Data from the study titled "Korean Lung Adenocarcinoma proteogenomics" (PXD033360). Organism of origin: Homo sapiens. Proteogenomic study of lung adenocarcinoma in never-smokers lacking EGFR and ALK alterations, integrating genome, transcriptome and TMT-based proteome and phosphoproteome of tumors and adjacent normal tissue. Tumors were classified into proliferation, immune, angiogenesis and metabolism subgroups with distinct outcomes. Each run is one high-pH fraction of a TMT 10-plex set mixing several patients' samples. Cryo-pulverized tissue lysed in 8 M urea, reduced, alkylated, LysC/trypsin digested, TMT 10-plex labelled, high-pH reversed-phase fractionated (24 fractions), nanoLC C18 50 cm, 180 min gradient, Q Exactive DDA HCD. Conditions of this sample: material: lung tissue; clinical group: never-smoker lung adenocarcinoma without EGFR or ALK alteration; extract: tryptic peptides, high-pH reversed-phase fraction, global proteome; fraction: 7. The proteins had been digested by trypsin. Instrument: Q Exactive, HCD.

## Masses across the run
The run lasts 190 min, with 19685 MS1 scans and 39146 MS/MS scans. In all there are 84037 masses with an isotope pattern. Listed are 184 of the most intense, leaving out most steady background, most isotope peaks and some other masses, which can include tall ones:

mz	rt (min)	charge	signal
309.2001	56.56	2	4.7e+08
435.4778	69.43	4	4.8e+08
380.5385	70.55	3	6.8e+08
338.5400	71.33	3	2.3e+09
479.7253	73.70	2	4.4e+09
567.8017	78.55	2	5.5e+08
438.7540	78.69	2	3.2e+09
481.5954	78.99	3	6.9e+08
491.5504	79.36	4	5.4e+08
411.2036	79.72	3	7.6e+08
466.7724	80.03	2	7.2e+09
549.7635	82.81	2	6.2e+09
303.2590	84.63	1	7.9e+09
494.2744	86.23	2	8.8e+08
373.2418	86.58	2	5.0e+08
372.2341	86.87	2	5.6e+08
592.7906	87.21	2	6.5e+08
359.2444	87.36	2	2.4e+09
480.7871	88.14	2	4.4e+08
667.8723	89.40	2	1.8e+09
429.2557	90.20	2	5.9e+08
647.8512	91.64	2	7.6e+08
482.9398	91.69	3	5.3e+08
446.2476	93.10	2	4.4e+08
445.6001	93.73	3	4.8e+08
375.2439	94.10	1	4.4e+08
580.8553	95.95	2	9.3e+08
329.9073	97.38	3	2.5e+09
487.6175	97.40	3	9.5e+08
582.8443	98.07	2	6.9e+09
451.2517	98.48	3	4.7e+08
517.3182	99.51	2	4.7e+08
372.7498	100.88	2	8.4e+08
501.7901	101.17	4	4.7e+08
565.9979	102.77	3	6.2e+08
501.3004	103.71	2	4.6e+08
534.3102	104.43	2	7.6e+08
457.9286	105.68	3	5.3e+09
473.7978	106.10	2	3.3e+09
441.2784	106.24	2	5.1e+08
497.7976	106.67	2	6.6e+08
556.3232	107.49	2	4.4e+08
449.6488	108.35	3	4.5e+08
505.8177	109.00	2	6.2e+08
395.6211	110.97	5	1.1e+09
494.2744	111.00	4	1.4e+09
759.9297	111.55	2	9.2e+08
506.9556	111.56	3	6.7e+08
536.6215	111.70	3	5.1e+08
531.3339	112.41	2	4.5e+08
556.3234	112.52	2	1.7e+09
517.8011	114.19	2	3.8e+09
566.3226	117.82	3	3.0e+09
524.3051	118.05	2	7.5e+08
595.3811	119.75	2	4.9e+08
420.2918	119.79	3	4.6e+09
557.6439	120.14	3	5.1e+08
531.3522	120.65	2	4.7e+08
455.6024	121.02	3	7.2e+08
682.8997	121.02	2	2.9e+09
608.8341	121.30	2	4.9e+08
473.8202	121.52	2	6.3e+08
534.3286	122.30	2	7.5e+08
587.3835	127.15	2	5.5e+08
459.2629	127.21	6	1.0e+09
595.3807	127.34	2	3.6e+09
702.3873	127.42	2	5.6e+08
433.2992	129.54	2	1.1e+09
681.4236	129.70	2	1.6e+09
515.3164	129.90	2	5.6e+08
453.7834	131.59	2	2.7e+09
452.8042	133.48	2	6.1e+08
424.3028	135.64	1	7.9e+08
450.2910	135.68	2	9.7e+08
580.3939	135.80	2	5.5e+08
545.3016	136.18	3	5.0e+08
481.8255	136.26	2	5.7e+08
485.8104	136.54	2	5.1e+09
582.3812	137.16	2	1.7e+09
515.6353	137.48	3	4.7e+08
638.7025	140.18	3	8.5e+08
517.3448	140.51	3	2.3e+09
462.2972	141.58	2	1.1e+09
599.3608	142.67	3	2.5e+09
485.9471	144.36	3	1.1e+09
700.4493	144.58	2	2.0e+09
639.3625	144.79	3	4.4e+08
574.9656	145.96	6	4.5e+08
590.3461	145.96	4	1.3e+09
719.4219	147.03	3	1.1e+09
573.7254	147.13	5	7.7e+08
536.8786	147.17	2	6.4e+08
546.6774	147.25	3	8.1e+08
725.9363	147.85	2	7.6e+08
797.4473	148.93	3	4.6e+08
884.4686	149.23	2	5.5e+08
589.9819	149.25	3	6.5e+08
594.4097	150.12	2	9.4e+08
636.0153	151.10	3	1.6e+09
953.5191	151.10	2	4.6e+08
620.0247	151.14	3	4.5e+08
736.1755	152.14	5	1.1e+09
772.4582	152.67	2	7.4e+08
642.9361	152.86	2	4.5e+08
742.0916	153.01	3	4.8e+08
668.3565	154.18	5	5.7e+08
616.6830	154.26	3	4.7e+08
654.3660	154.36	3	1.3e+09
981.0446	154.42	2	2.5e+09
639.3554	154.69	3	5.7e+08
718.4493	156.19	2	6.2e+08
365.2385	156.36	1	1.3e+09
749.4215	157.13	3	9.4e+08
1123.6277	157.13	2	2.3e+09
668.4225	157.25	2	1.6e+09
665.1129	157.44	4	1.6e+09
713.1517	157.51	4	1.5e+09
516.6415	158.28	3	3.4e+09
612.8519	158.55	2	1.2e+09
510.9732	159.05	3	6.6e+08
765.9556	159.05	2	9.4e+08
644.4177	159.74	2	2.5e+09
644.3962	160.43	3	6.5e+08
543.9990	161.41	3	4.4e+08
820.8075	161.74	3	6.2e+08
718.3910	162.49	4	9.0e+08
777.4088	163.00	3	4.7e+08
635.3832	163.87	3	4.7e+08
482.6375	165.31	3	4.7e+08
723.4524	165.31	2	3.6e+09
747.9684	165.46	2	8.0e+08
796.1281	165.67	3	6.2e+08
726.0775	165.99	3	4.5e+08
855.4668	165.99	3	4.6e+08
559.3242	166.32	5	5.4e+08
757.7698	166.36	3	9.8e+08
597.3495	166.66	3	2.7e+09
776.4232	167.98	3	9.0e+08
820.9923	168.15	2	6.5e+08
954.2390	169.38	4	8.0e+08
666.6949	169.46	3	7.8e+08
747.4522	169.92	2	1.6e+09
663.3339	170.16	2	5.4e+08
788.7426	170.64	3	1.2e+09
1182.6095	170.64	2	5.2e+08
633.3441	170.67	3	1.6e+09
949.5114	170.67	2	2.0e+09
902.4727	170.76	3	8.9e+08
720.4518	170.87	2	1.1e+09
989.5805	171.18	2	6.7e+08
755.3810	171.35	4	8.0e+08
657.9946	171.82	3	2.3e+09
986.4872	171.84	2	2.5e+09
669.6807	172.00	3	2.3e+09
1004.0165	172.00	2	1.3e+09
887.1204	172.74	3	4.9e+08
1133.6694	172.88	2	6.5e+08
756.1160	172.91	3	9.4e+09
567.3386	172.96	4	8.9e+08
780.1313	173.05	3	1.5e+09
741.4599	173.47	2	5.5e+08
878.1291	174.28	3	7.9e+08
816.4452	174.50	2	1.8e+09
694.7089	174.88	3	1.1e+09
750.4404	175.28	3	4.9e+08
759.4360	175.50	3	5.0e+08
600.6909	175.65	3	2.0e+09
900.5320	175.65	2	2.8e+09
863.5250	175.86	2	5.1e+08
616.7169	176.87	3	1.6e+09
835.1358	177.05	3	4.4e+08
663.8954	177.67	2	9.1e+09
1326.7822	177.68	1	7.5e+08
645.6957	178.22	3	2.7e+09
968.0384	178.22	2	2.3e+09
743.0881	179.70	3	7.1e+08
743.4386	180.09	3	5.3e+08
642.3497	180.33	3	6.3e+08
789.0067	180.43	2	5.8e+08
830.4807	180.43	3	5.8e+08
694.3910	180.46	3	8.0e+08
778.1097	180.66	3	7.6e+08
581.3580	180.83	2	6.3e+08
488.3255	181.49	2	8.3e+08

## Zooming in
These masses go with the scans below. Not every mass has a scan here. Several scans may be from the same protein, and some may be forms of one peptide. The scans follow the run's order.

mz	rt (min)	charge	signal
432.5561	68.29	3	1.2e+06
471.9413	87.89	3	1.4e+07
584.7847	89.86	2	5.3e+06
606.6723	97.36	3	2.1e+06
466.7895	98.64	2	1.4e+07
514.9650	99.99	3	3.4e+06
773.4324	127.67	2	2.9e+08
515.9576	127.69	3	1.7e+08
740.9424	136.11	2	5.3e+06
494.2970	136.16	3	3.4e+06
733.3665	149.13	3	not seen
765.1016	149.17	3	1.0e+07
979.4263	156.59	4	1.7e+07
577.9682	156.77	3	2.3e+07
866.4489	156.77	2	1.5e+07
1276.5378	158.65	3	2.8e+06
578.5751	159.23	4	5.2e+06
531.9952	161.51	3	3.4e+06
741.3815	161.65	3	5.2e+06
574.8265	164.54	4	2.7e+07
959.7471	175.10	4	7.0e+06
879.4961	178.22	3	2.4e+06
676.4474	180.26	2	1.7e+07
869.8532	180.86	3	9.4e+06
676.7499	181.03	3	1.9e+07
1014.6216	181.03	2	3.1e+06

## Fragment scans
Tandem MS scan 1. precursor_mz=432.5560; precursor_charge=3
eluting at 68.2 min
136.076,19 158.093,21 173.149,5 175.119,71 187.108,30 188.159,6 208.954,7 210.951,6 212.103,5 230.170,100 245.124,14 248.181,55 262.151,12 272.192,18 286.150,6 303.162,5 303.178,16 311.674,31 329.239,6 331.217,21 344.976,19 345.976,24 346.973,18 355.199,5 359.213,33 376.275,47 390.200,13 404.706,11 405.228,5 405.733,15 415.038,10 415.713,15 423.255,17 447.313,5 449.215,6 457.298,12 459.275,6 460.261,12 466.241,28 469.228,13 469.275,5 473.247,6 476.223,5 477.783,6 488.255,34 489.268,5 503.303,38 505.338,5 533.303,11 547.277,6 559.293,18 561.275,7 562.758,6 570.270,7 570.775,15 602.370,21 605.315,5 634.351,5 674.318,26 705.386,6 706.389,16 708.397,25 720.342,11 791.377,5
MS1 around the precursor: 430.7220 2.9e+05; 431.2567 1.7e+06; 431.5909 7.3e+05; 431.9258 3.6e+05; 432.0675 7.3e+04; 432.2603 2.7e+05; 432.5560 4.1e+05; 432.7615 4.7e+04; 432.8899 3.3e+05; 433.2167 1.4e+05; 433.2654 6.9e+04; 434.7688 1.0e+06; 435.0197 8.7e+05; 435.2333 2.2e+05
Peaks accounted for:
ion	m/z
y1	175.119
y2	303.178
y3	466.241
y4²⁺	311.674
y6²⁺	404.706
y7²⁺	469.228
b1	359.213
b2	488.255
b3	559.293
b4	674.318
b5²⁺	415.713
b7²⁺	561.275
y1-NH3	158.093
y2-NH3	286.150
y3-NH3	449.215
y4-NH3	605.315
y4-NH3²⁺	303.162
y5-NH3	720.342
y6-NH3	791.377
a1	331.217
a2	460.261
Imm-Y	136.076
intact tag	230.170
Proposed peptide: [TMT6plex]-EEADRYQR (confident)
Source protein: Structural maintenance of chromosomes protein 1A (SMC1A, Q14683)

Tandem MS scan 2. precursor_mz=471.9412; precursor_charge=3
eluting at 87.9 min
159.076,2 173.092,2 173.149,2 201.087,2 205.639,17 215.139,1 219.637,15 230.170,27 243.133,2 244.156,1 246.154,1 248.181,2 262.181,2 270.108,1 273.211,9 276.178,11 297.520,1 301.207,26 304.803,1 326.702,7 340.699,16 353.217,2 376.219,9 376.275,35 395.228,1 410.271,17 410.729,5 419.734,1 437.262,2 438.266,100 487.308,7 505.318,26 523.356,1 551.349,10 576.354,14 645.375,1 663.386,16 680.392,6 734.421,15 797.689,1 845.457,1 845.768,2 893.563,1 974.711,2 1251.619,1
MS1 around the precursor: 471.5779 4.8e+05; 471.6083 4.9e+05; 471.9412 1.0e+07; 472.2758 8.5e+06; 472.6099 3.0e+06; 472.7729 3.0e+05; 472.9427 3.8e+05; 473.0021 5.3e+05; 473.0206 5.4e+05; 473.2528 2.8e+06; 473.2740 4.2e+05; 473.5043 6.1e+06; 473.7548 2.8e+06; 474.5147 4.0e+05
Peaks accounted for:
ion	m/z
y1	376.275
y2	505.318
y3	576.354
y4	663.386
y5	734.421
b1	301.207
b2	438.266
b2²⁺	219.637
b3	551.349
b3²⁺	276.178
b4	680.392
b4²⁺	340.699
b5²⁺	376.219
b6²⁺	419.734
y2-H2O	487.308
y2-H2O²⁺	244.156
y4-H2O	645.375
y6-H2O	845.457
b6-H2O²⁺	410.729
a1	273.211
a2	410.271
a3	523.356
int AS	159.076
int EA-CO	173.092
int EA	201.087
int LE-CO	215.139
int LE	243.133
intact tag	230.170
Proposed peptide: [TMT6plex]-AHLEASAEK[TMT6plex] (confident)
Source protein: Utrophin (UTRN, P46939)

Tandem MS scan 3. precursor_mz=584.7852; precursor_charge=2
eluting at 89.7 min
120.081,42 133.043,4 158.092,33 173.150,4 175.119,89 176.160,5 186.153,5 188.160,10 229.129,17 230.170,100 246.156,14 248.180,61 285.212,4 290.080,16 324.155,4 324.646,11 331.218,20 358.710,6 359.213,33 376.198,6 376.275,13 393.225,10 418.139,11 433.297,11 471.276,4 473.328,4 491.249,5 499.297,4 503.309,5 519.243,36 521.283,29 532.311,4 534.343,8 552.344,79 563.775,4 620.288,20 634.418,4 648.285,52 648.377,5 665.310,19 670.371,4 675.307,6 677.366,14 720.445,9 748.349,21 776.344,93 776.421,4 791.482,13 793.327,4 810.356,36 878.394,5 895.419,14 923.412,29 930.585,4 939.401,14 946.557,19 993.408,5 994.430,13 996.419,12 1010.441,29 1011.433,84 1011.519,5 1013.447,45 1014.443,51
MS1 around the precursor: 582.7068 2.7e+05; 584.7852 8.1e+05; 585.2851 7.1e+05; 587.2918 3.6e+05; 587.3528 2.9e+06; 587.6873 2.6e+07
Peaks accounted for:
ion	m/z
y1	175.119
y2	246.156
y3	393.225
y4	521.283
y6	810.356
b1	359.213
b2	519.243
b3	648.285
b4	776.344
b5	923.412
y1-NH3	158.092
y2-NH3	229.129
y3-NH3	376.198
y6-NH3	793.327
a1	331.218
a2	491.249
a3	620.288
a4	748.349
a5	895.419
int C[Carbamidomethyl]E	290.080
int C[Carbamidomethyl]EQ	418.139
Imm-F	120.081
Imm-C(cam)	133.043
intact tag	230.170
Proposed peptide: [TMT6plex]-EC[Carbamidomethyl]EQFAR (confident)
Source protein: Exocyst complex component 6B (EXOC6B, Q9Y2D4)

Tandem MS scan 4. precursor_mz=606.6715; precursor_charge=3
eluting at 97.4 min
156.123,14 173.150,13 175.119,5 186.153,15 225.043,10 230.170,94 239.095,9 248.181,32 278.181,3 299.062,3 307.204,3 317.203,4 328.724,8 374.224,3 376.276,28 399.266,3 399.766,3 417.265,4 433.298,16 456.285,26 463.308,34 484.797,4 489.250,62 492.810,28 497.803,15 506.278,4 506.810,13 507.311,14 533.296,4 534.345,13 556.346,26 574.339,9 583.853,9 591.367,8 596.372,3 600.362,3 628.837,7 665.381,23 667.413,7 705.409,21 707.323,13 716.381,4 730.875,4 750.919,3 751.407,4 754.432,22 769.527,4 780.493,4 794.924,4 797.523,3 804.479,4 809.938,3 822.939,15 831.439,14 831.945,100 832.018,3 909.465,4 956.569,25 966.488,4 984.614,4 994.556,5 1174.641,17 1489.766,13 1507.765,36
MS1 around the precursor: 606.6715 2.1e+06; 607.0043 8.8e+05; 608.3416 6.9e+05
Peaks accounted for:
ion	m/z
y1	376.276
y2	433.298
y3	534.345
y5	754.432
y6²⁺	556.346
y7²⁺	665.381
y9²⁺	751.407
b1	317.203
b2	374.224
b3	489.250
b4	707.323
intact tag	230.170
Proposed peptide: [TMT6plex]-SGDW[Dioxidation]K[TMT6plex]GYTGK[TMT6plex] (probable)
Source protein: Glucose-6-phosphate isomerase (GPI, P06744)

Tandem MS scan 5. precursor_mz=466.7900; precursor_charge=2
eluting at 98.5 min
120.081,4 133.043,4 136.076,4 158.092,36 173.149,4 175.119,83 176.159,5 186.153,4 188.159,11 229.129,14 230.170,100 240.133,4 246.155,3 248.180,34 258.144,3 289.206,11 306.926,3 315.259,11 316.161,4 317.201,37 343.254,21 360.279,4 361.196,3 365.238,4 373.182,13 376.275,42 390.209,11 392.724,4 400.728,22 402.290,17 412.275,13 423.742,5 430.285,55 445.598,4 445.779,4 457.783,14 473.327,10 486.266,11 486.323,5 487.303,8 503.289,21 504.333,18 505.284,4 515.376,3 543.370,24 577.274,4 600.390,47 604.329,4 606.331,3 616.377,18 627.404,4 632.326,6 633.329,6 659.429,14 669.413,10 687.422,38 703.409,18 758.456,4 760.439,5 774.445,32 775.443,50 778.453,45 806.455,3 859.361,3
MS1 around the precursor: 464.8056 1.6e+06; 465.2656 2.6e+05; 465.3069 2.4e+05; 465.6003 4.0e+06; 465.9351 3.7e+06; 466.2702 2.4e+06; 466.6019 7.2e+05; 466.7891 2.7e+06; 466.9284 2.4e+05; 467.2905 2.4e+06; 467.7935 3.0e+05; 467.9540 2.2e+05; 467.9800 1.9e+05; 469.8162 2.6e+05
Peaks accounted for:
ion	m/z
y1	175.119
y2	246.155
y4	390.209
y5	503.289
y6	616.377
b1	317.201
b2	430.285
b3	543.370
b4	600.390
b5	687.422
b6	758.456
y1-NH3	158.092
y2-NH3	229.129
y3-NH3	316.161
y4-NH3	373.182
y5-NH3	486.266
b2-H2O	412.275
b5-H2O	669.413
a1	289.206
a2	402.290
a3	515.376
a5	659.429
precursor-H2O²⁺	457.783
int IGS-H2O	240.133
int IGS	258.144
intact tag	230.170
Proposed peptide: [TMT6plex]-SIIGSAR (confident)
Source protein: Large ribosomal subunit protein uL11m (MRPL11, Q9Y3B7)

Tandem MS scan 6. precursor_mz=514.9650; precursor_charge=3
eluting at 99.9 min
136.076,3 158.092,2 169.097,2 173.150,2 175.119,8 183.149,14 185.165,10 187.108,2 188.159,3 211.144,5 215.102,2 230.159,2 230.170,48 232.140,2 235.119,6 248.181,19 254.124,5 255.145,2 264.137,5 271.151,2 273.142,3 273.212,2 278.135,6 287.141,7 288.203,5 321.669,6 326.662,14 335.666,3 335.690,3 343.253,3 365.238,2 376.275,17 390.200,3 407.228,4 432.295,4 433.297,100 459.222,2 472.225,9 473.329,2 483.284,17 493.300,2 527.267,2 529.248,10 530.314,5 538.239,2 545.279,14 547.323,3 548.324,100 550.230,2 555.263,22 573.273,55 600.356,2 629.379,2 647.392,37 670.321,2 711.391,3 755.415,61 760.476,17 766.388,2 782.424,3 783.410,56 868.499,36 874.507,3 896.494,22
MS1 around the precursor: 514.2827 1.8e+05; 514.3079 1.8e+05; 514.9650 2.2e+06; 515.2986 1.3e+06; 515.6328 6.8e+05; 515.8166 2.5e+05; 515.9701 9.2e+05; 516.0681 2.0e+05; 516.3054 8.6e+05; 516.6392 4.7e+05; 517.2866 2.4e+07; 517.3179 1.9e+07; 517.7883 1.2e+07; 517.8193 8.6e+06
Peaks accounted for:
ion	m/z
y1	376.275
y2	433.297
y3	548.324
y4	647.392
y5	760.476
b2	271.151
b4	472.225
b5	573.273
b5²⁺	287.141
b6	670.321
b6²⁺	335.666
b7	783.410
b8	896.494
y3-H2O	530.314
y4-H2O	629.379
b2-NH3	254.124
b5-H2O	555.263
b5-H2O²⁺	278.135
b6-H2O²⁺	326.662
b7-NH3	766.388
a5	545.279
a7	755.415
a8	868.499
int PI-CO	183.149
int VD-CO	187.108
int PI	211.144
int VD	215.102
intact tag	230.170
Proposed peptide: NRSNTPILVDGK[TMT6plex] (confident)
Source protein: Glucose-6-phosphate isomerase (GPI, P06744)

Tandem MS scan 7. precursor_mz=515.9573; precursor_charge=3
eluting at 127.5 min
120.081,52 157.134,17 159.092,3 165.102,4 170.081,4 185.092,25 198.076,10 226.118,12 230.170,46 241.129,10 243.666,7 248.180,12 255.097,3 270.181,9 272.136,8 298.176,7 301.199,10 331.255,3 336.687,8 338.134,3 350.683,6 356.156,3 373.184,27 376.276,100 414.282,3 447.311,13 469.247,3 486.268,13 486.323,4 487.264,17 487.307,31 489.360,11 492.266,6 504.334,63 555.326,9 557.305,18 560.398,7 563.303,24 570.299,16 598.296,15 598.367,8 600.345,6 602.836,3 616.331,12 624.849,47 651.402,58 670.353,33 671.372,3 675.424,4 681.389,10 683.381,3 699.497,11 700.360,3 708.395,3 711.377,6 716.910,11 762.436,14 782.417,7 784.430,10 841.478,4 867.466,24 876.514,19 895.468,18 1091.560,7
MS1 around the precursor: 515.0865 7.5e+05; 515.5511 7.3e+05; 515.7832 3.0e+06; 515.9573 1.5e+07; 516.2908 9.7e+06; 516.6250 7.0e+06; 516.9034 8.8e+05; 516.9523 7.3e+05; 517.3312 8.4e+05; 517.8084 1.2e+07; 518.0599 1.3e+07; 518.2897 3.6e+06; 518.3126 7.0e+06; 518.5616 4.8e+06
Peaks accounted for:
ion	m/z
y1	376.276
y2	504.334
y3	651.402
y5	876.514
y8²⁺	624.849
y9²⁺	681.389
y10²⁺	716.910
b2	185.092
b3	298.176
b5	555.326
b6	670.353
b8	895.468
y2-H2O	486.323
y2-NH3	487.307
y4-NH3	762.436
y6-H2O²⁺	487.264
y8-NH3²⁺	616.331
y10-NH3²⁺	708.395
a3	270.181
a8	867.466
int PQ	226.118
int RD	272.136
int TRD	373.184
int LTRD	486.268
Imm-F	120.081
intact tag	230.170
Proposed peptide: [Acetyl]-AALTRDPQFQK[TMT6plex] (confident)
Source protein: Glucose-6-phosphate isomerase (GPI, P06744)

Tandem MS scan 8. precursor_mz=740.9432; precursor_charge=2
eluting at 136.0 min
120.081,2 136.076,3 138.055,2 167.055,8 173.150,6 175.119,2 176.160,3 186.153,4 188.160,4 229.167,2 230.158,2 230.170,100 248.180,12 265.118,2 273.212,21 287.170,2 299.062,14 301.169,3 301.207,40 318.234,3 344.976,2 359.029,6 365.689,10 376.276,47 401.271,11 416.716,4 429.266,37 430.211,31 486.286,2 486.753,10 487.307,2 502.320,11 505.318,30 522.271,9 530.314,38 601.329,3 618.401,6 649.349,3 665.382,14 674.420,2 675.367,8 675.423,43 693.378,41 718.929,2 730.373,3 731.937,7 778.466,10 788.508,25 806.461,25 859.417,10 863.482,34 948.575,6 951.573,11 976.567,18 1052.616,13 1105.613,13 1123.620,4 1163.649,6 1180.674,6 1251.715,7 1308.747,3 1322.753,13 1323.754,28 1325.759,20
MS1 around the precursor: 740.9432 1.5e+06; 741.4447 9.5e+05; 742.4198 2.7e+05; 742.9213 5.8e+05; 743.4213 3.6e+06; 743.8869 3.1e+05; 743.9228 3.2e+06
Peaks accounted for:
ion	m/z
y1	376.276
y2	505.318
y3	618.401
y4	675.423
y5	788.508
y6	951.573
y7	1052.616
y8	1180.674
b1	301.207
b2	429.266
b3	530.314
b4	693.378
b5	806.461
b6	863.482
b7	976.567
b8	1105.613
y2-H2O	487.307
y8-NH3	1163.649
b4-H2O	675.367
a1	273.212
a2	401.271
a3	502.320
a4	665.382
a5	778.466
a7	948.575
precursor-H2O²⁺	731.937
int TY	265.118
Imm-Y	136.076
intact tag	230.170
Proposed peptide: [TMT6plex]-AQTYLGIEK[TMT6plex] (confident)
Source protein: Utrophin (UTRN, P46939)

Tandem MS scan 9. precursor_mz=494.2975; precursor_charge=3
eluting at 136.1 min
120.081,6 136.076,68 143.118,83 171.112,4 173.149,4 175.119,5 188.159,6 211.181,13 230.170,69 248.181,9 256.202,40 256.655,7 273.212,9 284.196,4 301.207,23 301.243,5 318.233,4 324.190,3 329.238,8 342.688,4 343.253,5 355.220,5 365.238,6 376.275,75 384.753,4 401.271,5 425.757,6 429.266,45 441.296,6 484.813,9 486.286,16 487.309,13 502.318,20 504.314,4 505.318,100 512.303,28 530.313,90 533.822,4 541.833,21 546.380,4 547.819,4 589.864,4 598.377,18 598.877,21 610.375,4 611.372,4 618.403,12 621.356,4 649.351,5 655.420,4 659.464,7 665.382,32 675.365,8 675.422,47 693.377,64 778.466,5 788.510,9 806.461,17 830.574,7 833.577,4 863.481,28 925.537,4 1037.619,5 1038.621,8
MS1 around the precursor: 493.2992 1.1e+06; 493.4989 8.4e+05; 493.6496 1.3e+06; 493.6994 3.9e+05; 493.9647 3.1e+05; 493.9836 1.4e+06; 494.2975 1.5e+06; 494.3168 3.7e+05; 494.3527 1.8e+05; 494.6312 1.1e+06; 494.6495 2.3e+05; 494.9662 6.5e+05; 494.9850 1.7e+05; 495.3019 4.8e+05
Same neutral mass as scan 8, in a different charge state and at about the same time. Recurring here: scan 8's b4, b5, b6, y1, y2, y3, y4 and y5.
Peaks accounted for:
ion	m/z
y1	376.275
y2	505.318
y3	618.403
y4	675.422
y5	788.510
b1	301.207
b2	429.266
b3	530.313
b4	693.377
b5	806.461
b6	863.481
y2-H2O	487.309
b3-H2O	512.303
b4-H2O	675.365
a1	273.212
a2	401.271
a3	502.318
a4	665.382
a5	778.466
int LG-CO	143.118
int LG	171.112
int LGI	284.196
Imm-Y	136.076
intact tag	230.170
Proposed peptide: [TMT6plex]-AQTYLGIEK[TMT6plex] (confident)
Source protein: Utrophin (UTRN, P46939)

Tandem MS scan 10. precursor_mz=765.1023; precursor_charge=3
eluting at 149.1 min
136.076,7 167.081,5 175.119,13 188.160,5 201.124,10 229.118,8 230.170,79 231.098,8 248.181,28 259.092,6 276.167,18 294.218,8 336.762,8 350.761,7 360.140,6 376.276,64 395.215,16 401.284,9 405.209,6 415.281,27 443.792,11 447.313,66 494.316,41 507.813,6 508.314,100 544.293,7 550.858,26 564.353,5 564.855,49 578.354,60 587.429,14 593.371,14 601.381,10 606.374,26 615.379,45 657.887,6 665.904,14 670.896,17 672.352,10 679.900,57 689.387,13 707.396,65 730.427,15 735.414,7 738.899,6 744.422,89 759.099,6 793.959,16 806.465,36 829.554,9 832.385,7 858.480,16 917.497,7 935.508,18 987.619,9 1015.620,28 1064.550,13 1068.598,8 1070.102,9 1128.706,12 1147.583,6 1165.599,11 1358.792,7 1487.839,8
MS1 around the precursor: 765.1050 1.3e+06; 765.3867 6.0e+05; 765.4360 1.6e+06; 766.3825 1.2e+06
Peaks accounted for:
ion	m/z
y1	376.276
y2	447.313
y3	578.354
y4	707.396
y5	806.465
y6	935.508
y7	1064.550
y8	1165.599
b1	587.429
b1²⁺	294.218
b2²⁺	350.761
b3	829.554
b3²⁺	415.281
b4²⁺	443.792
b5	1015.620
b5²⁺	508.314
b6	1128.706
b6²⁺	564.855
b7²⁺	615.379
b8	1358.792
b8²⁺	679.900
b9	1487.839
b9²⁺	744.422
b10²⁺	793.959
b11²⁺	858.480
y4-H2O	689.387
y6-H2O	917.497
y8-H2O	1147.583
b7-H2O²⁺	606.374
b8-H2O²⁺	670.896
b9-H2O²⁺	735.414
a5	987.619
precursor-H2O³⁺	759.099
int EV-CO	201.124
int EV	229.118
int TE	231.098
int EE	259.092
int TEE	360.140
intact tag	230.170
Proposed peptide: [TMT6plex]-K[TMT6plex]LEGELTEEVEMAK[TMT6plex] (confident)
Source protein: Structural maintenance of chromosomes protein 1A (SMC1A, Q14683)

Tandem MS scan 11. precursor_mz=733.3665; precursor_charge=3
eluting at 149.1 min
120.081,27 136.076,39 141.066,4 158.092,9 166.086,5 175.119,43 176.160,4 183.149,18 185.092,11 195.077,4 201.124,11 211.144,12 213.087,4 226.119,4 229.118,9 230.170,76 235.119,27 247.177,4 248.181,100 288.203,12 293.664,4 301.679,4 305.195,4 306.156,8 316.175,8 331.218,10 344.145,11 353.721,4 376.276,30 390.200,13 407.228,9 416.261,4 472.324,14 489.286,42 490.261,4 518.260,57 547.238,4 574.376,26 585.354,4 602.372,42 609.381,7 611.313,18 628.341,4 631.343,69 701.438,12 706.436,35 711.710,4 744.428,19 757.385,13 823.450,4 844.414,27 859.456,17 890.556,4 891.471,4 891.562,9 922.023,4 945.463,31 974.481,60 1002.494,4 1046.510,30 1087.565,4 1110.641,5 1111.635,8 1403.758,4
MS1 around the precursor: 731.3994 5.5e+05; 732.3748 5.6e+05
Peaks accounted for:
ion	m/z
y1	175.119
y2	288.203
y3	416.261
b1	390.200
b2	518.260
b3	631.343
b4	744.428
b5	859.456
b6	974.481
b7	1087.565
y1-NH3	158.092
y5-CH4SO	628.341
y6-CH4SO	757.385
y7-CH4SO	844.414
y8-CH4SO	945.463
y9-CH4SO	1046.510
a2	490.261
int LDD	344.145
intact tag	230.170
Proposed peptide: [TMT6plex]-C[Carbamidomethyl]QLLDDLTTSEM[Oxidation]EQLR selected as M+1 (probable)
Source protein: Ubiquitin carboxyl-terminal hydrolase 24 (USP24, Q9UPU5)

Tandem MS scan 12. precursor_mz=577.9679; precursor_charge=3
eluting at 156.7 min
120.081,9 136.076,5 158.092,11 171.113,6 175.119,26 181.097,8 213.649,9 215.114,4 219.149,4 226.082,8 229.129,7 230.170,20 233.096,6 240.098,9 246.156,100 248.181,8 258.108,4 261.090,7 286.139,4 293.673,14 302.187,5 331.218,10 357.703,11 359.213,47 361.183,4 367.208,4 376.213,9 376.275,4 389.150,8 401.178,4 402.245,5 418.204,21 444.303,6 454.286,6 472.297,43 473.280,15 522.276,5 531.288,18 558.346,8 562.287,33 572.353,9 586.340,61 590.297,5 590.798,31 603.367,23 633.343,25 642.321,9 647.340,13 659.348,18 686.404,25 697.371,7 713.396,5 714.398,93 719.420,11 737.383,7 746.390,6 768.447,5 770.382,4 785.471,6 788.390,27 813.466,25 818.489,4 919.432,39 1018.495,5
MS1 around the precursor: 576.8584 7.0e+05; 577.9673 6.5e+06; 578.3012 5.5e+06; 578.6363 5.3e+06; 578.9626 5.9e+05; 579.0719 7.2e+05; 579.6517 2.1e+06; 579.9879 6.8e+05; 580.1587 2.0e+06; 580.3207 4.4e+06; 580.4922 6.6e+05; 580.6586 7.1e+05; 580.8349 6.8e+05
Peaks accounted for:
ion	m/z
y1	175.119
y2	246.156
y3	361.183
y3²⁺	181.097
y4	418.204
y5	531.288
y6	659.348
y7	788.390
y8	919.432
y9	1018.495
b1	359.213
b2	472.297
b3	586.340
b4	714.398
b5	813.466
y1-NH3	158.092
y2-NH3	229.129
y4-NH3	401.178
y6-NH3	642.321
y7-H2O	770.382
b2-H2O	454.286
b4-NH3	697.371
a1	331.218
a2	444.303
a3	558.346
a4	686.404
a5	785.471
int LG	171.113
int ME-CO	233.096
int EQ-H2O	240.098
int EQ	258.108
int ME	261.090
int LGD	286.139
int MEQ	389.150
intact tag	230.170
Proposed peptide: [TMT6plex]-ELNQVMEQLGDAR (confident)
Source protein: Structural maintenance of chromosomes protein 1A (SMC1A, Q14683)

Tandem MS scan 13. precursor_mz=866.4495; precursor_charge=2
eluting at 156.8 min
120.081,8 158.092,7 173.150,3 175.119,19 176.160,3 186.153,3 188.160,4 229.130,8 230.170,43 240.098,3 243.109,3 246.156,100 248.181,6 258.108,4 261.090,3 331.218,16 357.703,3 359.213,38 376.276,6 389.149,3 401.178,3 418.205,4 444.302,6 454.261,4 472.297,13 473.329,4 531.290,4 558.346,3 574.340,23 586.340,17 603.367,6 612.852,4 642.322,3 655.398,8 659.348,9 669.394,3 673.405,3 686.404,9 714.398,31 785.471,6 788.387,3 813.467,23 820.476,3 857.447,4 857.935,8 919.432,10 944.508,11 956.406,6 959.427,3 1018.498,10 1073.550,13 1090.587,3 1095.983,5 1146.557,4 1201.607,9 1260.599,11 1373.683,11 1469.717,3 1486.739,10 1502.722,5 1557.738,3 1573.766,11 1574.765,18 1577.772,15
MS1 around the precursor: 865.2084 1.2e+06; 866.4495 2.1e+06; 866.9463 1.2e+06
Same neutral mass as scan 12, at another charge and at about the same time. Recurring here: scan 12's y1, y2, y4, y5, y6, y7, y8 and y9.
Peaks accounted for:
ion	m/z
y1	175.119
y2	246.156
y4	418.205
y5	531.290
y6	659.348
y7	788.387
y8	919.432
y9	1018.498
y10	1146.557
y11	1260.599
y12	1373.683
b1	359.213
b2	472.297
b3	586.340
b4	714.398
b5	813.467
b6	944.508
b7	1073.550
b8	1201.607
b11	1486.739
y1-NH3	158.092
y2-NH3	229.130
y4-NH3	401.178
y6-NH3	642.322
b11-NH3	1469.717
a1	331.218
a2	444.302
a3	558.346
a4	686.404
a5	785.471
precursor-H2O²⁺	857.447
precursor-NH3²⁺	857.935
int EQ-H2O	240.098
int NQ	243.109
int EQ	258.108
int ME	261.090
int MEQ	389.149
intact tag	230.170
Proposed peptide: [TMT6plex]-ELNQVMEQLGDAR (confident)
Source protein: Structural maintenance of chromosomes protein 1A (SMC1A, Q14683)

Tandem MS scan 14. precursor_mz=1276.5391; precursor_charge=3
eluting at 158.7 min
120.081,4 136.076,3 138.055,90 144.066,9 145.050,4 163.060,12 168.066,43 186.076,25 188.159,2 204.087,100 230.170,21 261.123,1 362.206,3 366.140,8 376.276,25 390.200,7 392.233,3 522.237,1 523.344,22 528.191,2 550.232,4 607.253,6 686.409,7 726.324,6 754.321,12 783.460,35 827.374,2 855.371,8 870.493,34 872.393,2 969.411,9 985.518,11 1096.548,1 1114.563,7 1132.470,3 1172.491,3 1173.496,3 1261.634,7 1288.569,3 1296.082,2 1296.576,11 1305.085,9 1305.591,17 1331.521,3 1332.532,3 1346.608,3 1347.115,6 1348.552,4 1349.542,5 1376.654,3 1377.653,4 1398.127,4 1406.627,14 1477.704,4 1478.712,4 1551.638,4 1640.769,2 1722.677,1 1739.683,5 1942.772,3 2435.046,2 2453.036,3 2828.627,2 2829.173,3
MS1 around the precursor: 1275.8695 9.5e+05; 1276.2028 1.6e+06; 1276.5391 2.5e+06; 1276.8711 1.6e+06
Peaks accounted for:
ion	m/z
y1	376.276
y2	523.344
y3	686.409
y4	783.460
y4²⁺	392.233
y5	870.493
y6	985.518
y7	1114.563
y8	1261.634
y9	1376.654
y10	1477.704
y11	1640.769
b1	390.200
b2	550.232
b3	607.253
b4	754.321
b5	855.371
b6	969.411
b7	1132.470
b9	1348.552
b12	1739.683
y7-H2O	1096.548
b9-NH3	1331.521
a1	362.206
a2	522.237
a4	726.324
a5	827.374
HexNAc fragment oxonium	138.055
HexNAc fragment oxonium	144.066
HexNAc-2H2O oxonium	168.066
HexNAc-H2O oxonium	186.076
HexNAc oxonium	204.087
HexHexNAc oxonium	366.140
Hex2HexNAc oxonium	528.191
Y0²⁺	1305.085
Y1²⁺	1406.627
int PY	261.123
Imm-F	120.081
Imm-Y	136.076
intact tag	230.170
Y0²⁺ isotope	1305.591
b9-NH3 isotope	1332.532
y9 isotope	1377.653
y10 isotope	1478.712
Proposed peptide: [TMT6plex]-C[Carbamidomethyl]C[Carbamidomethyl]GFTN[Glycan:HexNAc2Hex5]YTDFEDSPYFK[TMT6plex] selected as M+2 (probable)
Source protein: Tetraspanin-1 (TSPAN1, O60635)

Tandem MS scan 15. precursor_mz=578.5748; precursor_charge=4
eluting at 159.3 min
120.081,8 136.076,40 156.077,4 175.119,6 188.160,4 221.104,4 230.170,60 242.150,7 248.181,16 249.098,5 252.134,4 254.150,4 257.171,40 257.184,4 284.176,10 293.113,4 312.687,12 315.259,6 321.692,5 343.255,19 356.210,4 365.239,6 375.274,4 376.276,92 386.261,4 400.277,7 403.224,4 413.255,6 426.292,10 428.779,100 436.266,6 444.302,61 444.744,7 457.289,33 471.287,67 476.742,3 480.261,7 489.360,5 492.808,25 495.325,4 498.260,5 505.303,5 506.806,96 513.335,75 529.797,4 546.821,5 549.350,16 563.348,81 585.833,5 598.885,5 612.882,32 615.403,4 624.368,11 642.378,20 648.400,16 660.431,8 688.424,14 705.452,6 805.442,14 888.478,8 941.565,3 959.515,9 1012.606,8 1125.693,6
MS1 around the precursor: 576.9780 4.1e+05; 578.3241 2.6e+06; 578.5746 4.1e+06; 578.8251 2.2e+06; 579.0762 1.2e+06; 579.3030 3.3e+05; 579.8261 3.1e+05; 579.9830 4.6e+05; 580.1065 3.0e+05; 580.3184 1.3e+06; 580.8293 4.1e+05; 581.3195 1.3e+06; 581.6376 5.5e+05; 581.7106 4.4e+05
Peaks accounted for:
ion	m/z
y1	376.276
y2	513.335
y2²⁺	257.171
y3	642.378
y3²⁺	321.692
y4	805.442
y4²⁺	403.224
y5²⁺	476.742
b1	343.255
b2	444.302
b4	688.424
y2-H2O	495.325
y3-H2O	624.368
y3-H2O²⁺	312.687
y5-CH4SO	888.478
y5-CH4SO²⁺	444.744
y6-CH4SO	959.515
b2-H2O	426.292
b7-CH4SO	941.565
b8-CH4SO	1012.606
b9-CH4SO	1125.693
a1	315.259
a4	660.431
int LGA	242.150
Imm-F	120.081
Imm-Y	136.076
intact tag	230.170
Proposed peptide: [TMT6plex]-LTPFM[Oxidation]LGALVAM[Oxidation]YEHK[TMT6plex] (probable)
Source protein: Glucose-6-phosphate isomerase (GPI, P06744)

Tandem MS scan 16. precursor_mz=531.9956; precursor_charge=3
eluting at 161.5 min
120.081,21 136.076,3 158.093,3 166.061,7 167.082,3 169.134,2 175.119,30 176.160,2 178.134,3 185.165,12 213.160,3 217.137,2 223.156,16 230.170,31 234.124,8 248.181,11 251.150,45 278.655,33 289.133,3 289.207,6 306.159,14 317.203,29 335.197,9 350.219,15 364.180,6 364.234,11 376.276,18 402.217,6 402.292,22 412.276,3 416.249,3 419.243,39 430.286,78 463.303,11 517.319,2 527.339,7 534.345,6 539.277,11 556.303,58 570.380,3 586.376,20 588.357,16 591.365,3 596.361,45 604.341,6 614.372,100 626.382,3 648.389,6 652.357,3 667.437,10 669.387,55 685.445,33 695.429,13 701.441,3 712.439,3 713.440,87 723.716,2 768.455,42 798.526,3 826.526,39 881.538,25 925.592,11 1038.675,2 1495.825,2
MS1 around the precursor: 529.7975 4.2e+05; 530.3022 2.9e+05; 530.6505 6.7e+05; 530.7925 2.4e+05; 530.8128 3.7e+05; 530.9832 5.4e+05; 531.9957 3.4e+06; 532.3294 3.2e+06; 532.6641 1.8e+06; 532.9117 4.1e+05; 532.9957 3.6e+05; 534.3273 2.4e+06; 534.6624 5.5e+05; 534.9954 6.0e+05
Peaks accounted for:
ion	m/z
y1	175.119
y2	306.159
y3	419.243
y4	556.303
y4²⁺	278.655
y5	669.387
y5²⁺	335.197
y6	768.455
y7	881.538
b1	317.203
b2	430.286
b3	527.339
b4	614.372
b5	713.440
b6	826.526
b7	925.592
b8	1038.675
y1-NH3	158.093
y2-NH3	289.133
y3-NH3	402.217
y4-NH3	539.277
y5-NH3	652.357
b2-H2O	412.276
b4-H2O	596.361
b5-H2O	695.429
a1	289.207
a2	402.292
a4	586.376
a5	685.445
a6	798.526
int VL-CO	185.165
int VL	213.160
int IH-CO	223.156
int IH	251.150
int VIH	350.219
int IHL	364.234
int LVIH	463.303
intact tag	230.170
Proposed peptide: [TMT6plex]-SLPSVLVIHLMR (confident)
Source protein: Ubiquitin carboxyl-terminal hydrolase 24 (USP24, Q9UPU5)

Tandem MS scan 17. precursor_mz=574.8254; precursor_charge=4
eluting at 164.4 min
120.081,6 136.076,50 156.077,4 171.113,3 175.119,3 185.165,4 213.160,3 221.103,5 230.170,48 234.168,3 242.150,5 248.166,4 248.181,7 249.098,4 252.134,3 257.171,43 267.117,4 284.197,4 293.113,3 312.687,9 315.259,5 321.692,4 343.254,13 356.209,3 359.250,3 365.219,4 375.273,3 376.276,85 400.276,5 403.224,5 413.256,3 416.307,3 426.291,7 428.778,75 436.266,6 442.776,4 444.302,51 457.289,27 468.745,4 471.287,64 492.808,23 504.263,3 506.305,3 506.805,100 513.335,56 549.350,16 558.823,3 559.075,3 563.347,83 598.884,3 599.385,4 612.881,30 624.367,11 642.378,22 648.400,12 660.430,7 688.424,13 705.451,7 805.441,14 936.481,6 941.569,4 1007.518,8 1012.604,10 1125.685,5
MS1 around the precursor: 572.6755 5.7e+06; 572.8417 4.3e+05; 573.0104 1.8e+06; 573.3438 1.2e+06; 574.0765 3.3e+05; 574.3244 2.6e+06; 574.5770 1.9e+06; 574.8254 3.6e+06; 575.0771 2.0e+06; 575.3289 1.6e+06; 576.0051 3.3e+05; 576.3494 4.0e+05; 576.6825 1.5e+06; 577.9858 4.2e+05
Peaks accounted for:
ion	m/z
y1	376.276
y2	513.335
y2²⁺	257.171
y3	642.378
y3²⁺	321.692
y4	805.441
y4²⁺	403.224
y5	936.481
y5²⁺	468.745
y6	1007.518
y6²⁺	504.263
b1	343.254
b2	444.302
b4	688.424
y1-NH3	359.250
y3-H2O	624.367
y3-H2O²⁺	312.687
b2-H2O	426.291
b7-CH4SO	941.569
b8-CH4SO	1012.604
b9-CH4SO	1125.685
a1	315.259
a2	416.307
a4	660.430
int LG	171.113
int LV-CO	185.165
int LV	213.160
int LGA	242.150
int ALV	284.197
int YE	293.113
Imm-F	120.081
Imm-Y	136.076
intact tag	230.170
Proposed peptide: [TMT6plex]-LTPFM[Oxidation]LGALVAMYEHK[TMT6plex] selected as M+1 (probable)
Source protein: Glucose-6-phosphate isomerase (GPI, P06744)

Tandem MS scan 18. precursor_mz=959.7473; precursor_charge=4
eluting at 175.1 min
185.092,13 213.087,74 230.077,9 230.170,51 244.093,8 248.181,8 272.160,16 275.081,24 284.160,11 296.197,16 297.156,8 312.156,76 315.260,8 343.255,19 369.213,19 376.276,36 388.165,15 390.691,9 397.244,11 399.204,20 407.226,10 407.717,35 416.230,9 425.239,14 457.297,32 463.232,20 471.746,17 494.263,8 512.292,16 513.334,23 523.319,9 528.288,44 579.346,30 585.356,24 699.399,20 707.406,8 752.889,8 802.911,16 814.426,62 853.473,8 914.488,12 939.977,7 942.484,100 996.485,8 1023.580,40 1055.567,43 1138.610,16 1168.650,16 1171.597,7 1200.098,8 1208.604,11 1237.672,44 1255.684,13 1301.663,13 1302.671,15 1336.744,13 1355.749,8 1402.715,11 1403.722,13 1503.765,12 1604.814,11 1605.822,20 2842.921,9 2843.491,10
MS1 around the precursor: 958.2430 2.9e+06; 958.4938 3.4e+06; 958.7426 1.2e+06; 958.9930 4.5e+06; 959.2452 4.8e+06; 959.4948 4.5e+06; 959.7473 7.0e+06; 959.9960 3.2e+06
Peaks accounted for:
ion	m/z
y1	376.276
y2	513.334
b1	343.255
b2	457.297
b3	585.356
b4	699.399
b5	814.426
b6	942.484
b7	1055.567
b8	1168.650
b9	1255.684
y5-CH4SO	853.473
y7-CH4SO	1023.580
y8-CH4SO	1138.610
y9-CH4SO	1301.663
y10-CH4SO	1402.715
y11-CH4SO	1503.765
y12-CH4SO	1604.814
b9-H2O	1237.672
b10-H2O	1336.744
a1	315.260
a6	914.488
int SVP	284.160
int VPD	312.156
int INC[Carbamidomethyl]	388.165
int LSVP	397.244
int PDVI	425.239
intact tag	230.170
y9-CH4SO isotope	1302.671
y10-CH4SO isotope	1403.722
y12-CH4SO isotope	1605.822
Proposed peptide: [TMT6plex]-LNQNDQLLSVPDVINC[Carbamidomethyl]LTTTYDGLEQM[Oxidation]HK[TMT6plex] selected as M+2 (likely)
Source protein: Utrophin (UTRN, P46939), if the peptide is right

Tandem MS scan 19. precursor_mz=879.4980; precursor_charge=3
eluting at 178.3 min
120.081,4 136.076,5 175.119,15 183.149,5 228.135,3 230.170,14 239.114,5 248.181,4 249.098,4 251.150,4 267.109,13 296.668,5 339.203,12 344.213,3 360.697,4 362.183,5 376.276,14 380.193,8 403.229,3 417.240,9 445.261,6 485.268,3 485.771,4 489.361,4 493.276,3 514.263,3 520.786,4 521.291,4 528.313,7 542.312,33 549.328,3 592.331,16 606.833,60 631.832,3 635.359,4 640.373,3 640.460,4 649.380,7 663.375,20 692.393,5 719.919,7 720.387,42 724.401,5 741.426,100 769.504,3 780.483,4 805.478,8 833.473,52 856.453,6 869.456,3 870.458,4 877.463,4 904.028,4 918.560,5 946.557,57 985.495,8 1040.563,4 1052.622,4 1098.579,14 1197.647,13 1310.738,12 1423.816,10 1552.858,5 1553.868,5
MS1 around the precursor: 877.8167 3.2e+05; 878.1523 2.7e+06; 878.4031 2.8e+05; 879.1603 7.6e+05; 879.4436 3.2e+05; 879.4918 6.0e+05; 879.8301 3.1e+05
Peaks accounted for:
ion	m/z
y1	175.119
y3	403.229
y6	741.426
y7	856.453
y8	985.495
y9	1098.579
y10	1197.647
y11	1310.738
y12	1423.816
y13	1552.858
b1	344.213
b2	445.261
b3	592.331
b4	720.387
b5	833.473
b6	946.557
b7²⁺	542.312
b8²⁺	606.833
b9²⁺	663.375
b10²⁺	719.919
y4-NH3	514.263
y6-NH3	724.401
a4	692.393
a5	805.478
a6	918.560
int QV	228.135
int HE-CO	239.114
int HE-H2O	249.098
int LH	251.150
int HE	267.109
int PIQ	339.203
int LHE-H2O	362.183
int LHE	380.193
int LLHE	493.276
Imm-F	120.081
intact tag	230.170
y13 isotope	1553.868
Proposed peptide: [TMT6plex]-NTFQLLHEILVIEDPIQVER selected as M+1 (confident)
Source protein: Ubiquitin carboxyl-terminal hydrolase 24 (USP24, Q9UPU5)

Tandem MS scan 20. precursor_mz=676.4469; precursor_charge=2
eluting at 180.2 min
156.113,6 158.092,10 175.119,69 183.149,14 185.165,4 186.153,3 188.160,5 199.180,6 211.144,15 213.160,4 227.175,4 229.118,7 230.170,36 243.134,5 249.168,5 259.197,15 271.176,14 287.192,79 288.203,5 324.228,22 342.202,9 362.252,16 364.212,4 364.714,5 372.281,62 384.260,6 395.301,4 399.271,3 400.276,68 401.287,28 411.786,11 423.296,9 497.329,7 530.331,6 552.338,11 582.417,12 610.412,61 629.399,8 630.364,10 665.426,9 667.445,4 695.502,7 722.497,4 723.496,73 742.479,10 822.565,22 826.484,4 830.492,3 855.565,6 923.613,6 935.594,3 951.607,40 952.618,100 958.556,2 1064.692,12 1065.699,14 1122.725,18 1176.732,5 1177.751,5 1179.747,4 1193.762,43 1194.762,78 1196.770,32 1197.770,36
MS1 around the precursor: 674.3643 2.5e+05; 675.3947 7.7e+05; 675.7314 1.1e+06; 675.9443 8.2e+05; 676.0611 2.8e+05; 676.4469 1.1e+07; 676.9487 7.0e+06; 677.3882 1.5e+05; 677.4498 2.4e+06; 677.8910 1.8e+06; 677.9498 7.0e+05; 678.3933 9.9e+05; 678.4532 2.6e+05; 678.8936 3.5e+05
Peaks accounted for:
ion	m/z
y1	175.119
y2	288.203
y3	401.287
y4	530.331
y5	629.399
y6	742.479
y7	855.565
y8	952.618
y9	1065.699
b1	287.192
b2	400.276
b3	497.329
b4	610.412
b5	723.496
b6	822.565
b7	951.607
b8	1064.692
y1-NH3	158.092
y2-NH3	271.176
y3-NH3	384.260
y8-NH3	935.594
a1	259.197
a2	372.281
a4	582.417
a5	695.502
a7	923.613
precursor-H2O²⁺	667.445
int LP-CO	183.149
int LV-CO	185.165
int IL-CO	199.180
int LP	211.144
int LV	213.160
int IL	227.175
int VE	229.118
int EL	243.134
int LPI	324.228
int LVE	342.202
int PILV	423.296
int PILVE	552.338
int PILVEL	665.426
intact tag	230.170
Proposed peptide: [TMT6plex]-GLPILVELLR (confident)
Source protein: Plakophilin-4 (PKP4, Q99569) (or a close relative)

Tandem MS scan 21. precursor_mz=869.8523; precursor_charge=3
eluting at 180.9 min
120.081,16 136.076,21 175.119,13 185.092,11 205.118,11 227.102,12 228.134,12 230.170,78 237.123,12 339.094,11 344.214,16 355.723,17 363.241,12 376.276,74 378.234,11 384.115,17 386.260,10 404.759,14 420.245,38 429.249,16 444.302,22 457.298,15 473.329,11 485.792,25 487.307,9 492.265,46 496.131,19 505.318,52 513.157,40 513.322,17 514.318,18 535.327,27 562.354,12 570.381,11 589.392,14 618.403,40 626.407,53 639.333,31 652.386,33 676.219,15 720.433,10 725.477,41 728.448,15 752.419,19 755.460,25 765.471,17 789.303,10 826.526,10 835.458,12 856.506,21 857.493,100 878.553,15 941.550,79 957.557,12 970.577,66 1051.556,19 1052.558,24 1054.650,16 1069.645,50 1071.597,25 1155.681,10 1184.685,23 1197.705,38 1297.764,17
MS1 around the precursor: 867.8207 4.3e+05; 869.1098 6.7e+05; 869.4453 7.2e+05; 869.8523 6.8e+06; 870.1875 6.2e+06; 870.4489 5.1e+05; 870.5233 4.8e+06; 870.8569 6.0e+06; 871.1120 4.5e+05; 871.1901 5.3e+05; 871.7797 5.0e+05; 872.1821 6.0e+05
Peaks accounted for:
ion	m/z
y1	376.276
y2	505.318
y3	618.403
y4	755.460
y4²⁺	378.234
y5	856.506
y6	957.557
y7	1071.597
y8	1184.685
y9	1297.764
b1	344.214
b2	457.298
b3	514.318
b5	728.448
b6	857.493
b7	970.577
b8	1069.645
b9	1197.705
y2-H2O	487.307
y5-NH3²⁺	420.245
int VQ	228.134
intact tag	230.170
Proposed peptide: [TMT6plex]-NIGLTELVQIIINTTHLEK[TMT6plex] (confident)
Source protein: Exocyst complex component 6B (EXOC6B, Q9Y2D4)
Apparently also in the isolation window: [TMT6plex]-VFIMDSC[Carbamidomethyl]DELIPEYLNFIR (3+, m/z 868.44): y1 175.119, b3 589.392, b4 720.433, b5 835.458, y8 1051.556

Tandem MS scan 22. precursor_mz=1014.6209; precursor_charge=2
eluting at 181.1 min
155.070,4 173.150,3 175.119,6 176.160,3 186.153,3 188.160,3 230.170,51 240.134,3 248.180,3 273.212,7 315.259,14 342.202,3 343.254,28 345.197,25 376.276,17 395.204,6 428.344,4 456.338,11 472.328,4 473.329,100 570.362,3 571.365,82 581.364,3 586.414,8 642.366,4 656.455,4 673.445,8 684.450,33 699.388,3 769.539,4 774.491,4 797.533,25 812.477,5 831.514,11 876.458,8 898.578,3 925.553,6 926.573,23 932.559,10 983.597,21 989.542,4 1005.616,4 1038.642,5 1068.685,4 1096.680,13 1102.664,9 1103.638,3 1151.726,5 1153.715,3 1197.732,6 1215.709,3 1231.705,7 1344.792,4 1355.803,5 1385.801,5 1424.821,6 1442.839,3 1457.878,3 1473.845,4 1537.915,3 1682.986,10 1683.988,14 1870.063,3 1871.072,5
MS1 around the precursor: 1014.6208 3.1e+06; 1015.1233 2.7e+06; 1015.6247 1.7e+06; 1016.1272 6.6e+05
Peaks accounted for:
ion	m/z
y1	376.276
y2	473.329
y3	586.414
y4	673.445
y5	774.491
y6	831.514
y7	932.559
y9	1102.664
y10	1231.705
y11	1344.792
y12	1457.878
b1	343.254
b2	456.338
b3	571.365
b4	684.450
b5	797.533
b6	926.573
b7	983.597
b8	1096.680
b9	1197.732
b11	1355.803
b12	1442.839
b12-H2O	1424.821
b13-H2O	1537.915
a1	315.259
a2	428.344
a4	656.455
a5	769.539
a6	898.578
a8	1068.685
precursor-H2O²⁺	1005.616
int LDL	342.202
intact tag	230.170
Proposed peptide: [TMT6plex]-LLDLLEGLTGTSLPK[TMT6plex] (confident)
Source protein: Utrophin (UTRN, P46939)

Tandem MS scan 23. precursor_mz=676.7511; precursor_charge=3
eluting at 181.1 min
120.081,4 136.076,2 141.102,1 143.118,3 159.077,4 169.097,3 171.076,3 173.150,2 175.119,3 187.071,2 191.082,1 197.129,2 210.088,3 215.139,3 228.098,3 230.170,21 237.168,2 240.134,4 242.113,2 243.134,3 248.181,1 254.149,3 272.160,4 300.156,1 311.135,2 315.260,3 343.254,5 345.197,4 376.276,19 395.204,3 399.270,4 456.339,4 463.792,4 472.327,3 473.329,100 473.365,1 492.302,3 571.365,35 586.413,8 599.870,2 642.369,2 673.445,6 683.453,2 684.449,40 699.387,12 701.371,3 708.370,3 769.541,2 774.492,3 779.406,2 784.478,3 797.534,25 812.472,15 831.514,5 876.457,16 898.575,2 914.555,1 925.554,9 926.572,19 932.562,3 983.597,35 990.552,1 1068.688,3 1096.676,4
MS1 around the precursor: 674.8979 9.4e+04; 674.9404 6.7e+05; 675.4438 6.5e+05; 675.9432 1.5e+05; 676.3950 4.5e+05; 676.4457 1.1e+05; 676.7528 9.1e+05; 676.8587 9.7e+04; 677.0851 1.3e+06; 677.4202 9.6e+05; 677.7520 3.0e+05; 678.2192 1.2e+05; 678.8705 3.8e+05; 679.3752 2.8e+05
Same neutral mass as scan 22, in a different charge state and at about the same time. The peaks in common include that scan's b8, y1, y2, y3, y4, y5, y6 and y7.
Peaks accounted for:
ion	m/z
y1	376.276
y2	473.329
y2²⁺	237.168
y3	586.413
y4	673.445
y5	774.492
y6	831.514
y7	932.562
b1	343.254
b2	456.339
b3	571.365
b4	684.449
b5	797.534
b6	926.572
b7	983.597
b8	1096.676
y7-H2O	914.555
a1	315.260
a5	769.541
a6	898.575
a8	1068.688
int TG	159.077
int EG	187.071
int LT-H2O	197.129
int LT	215.139
int LE	243.134
int GLT-H2O	254.149
int GLT	272.160
int LEG	300.156
intact tag	230.170
Proposed peptide: [TMT6plex]-LLDLLEGLTGTSLPK[TMT6plex] (confident)
Source protein: Utrophin (UTRN, P46939)

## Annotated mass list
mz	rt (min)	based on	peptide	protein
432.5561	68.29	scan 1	[TMT6plex]-EEADRYQR	SMC1A
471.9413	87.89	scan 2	[TMT6plex]-AHLEASAEK[TMT6plex]	UTRN
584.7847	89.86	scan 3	[TMT6plex]-EC[Carbamidomethyl]EQFAR	EXOC6B
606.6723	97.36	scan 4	[TMT6plex]-SGDW[Dioxidation]K[TMT6plex]GYTGK[TMT6plex]	GPI
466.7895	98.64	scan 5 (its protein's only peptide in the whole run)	[TMT6plex]-SIIGSAR	MRPL11 (rests on one peptide)
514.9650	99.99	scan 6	NRSNTPILVDGK[TMT6plex]	GPI
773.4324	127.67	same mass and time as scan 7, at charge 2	[Acetyl]-AALTRDPQFQK[TMT6plex]	GPI
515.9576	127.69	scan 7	[Acetyl]-AALTRDPQFQK[TMT6plex]	GPI
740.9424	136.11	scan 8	[TMT6plex]-AQTYLGIEK[TMT6plex]	UTRN
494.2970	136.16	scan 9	[TMT6plex]-AQTYLGIEK[TMT6plex]	UTRN
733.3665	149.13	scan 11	[TMT6plex]-C[Carbamidomethyl]QLLDDLTTSEM[Oxidation]EQLR selected as M+1	USP24
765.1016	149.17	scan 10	[TMT6plex]-K[TMT6plex]LEGELTEEVEMAK[TMT6plex]	SMC1A
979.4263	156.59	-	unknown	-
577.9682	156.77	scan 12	[TMT6plex]-ELNQVMEQLGDAR	SMC1A
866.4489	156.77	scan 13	[TMT6plex]-ELNQVMEQLGDAR	SMC1A
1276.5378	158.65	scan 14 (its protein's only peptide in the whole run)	[TMT6plex]-C[Carbamidomethyl]C[Carbamidomethyl]GFTN[Glycan:HexNAc2Hex5]YTDFEDSPYFK[TMT6plex] selected as M+2	TSPAN1 (rests on one peptide)
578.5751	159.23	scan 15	[TMT6plex]-LTPFM[Oxidation]LGALVAM[Oxidation]YEHK[TMT6plex]	GPI
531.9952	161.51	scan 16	[TMT6plex]-SLPSVLVIHLMR	USP24
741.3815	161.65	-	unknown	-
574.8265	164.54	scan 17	[TMT6plex]-LTPFM[Oxidation]LGALVAMYEHK[TMT6plex] selected as M+1	GPI
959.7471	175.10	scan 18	[TMT6plex]-LNQNDQLLSVPDVINC[Carbamidomethyl]LTTTYDGLEQM[Oxidation]HK[TMT6plex] selected as M+2 (uncertain)	UTRN, if the peptide is right
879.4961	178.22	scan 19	[TMT6plex]-NTFQLLHEILVIEDPIQVER selected as M+1	USP24
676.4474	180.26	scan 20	[TMT6plex]-GLPILVELLR	PKP4 (or a close relative)
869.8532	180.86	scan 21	[TMT6plex]-NIGLTELVQIIINTTHLEK[TMT6plex]	EXOC6B
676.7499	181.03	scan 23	[TMT6plex]-LLDLLEGLTGTSLPK[TMT6plex]	UTRN
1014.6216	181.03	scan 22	[TMT6plex]-LLDLLEGLTGTSLPK[TMT6plex]	UTRN

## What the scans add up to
- Scans 1, 10, 12 and 13: 3 peptides of Structural maintenance of chromosomes protein 1A (SMC1A, Q14683). These scans cover residues 204-211, 454-467 and 476-488 of its 1233 residues.
- Scans 2, 8, 9, 22 and 23: 3 peptides of Utrophin (UTRN, P46939). These scans cover residues 66-80, 218-226 and 2552-2560 of its 3433 residues. Scan 18 may belong here too.
- Scans 3 and 21: 2 peptides of Exocyst complex component 6B (EXOC6B, Q9Y2D4). These scans cover residues 550-568 and 705-711 of its 811 residues.
- Scans 4, 6, 7, 15 and 17: 4 peptides of Glucose-6-phosphate isomerase (GPI, P06744). These scans cover residues 2-12, 105-116, 138-147 and 482-497 of its 558 residues.
- Scans 11, 16 and 19: 3 peptides of Ubiquitin carboxyl-terminal hydrolase 24 (USP24, Q9UPU5). These scans cover residues 1516-1531, 1876-1887 and 2451-2470 of its 2620 residues.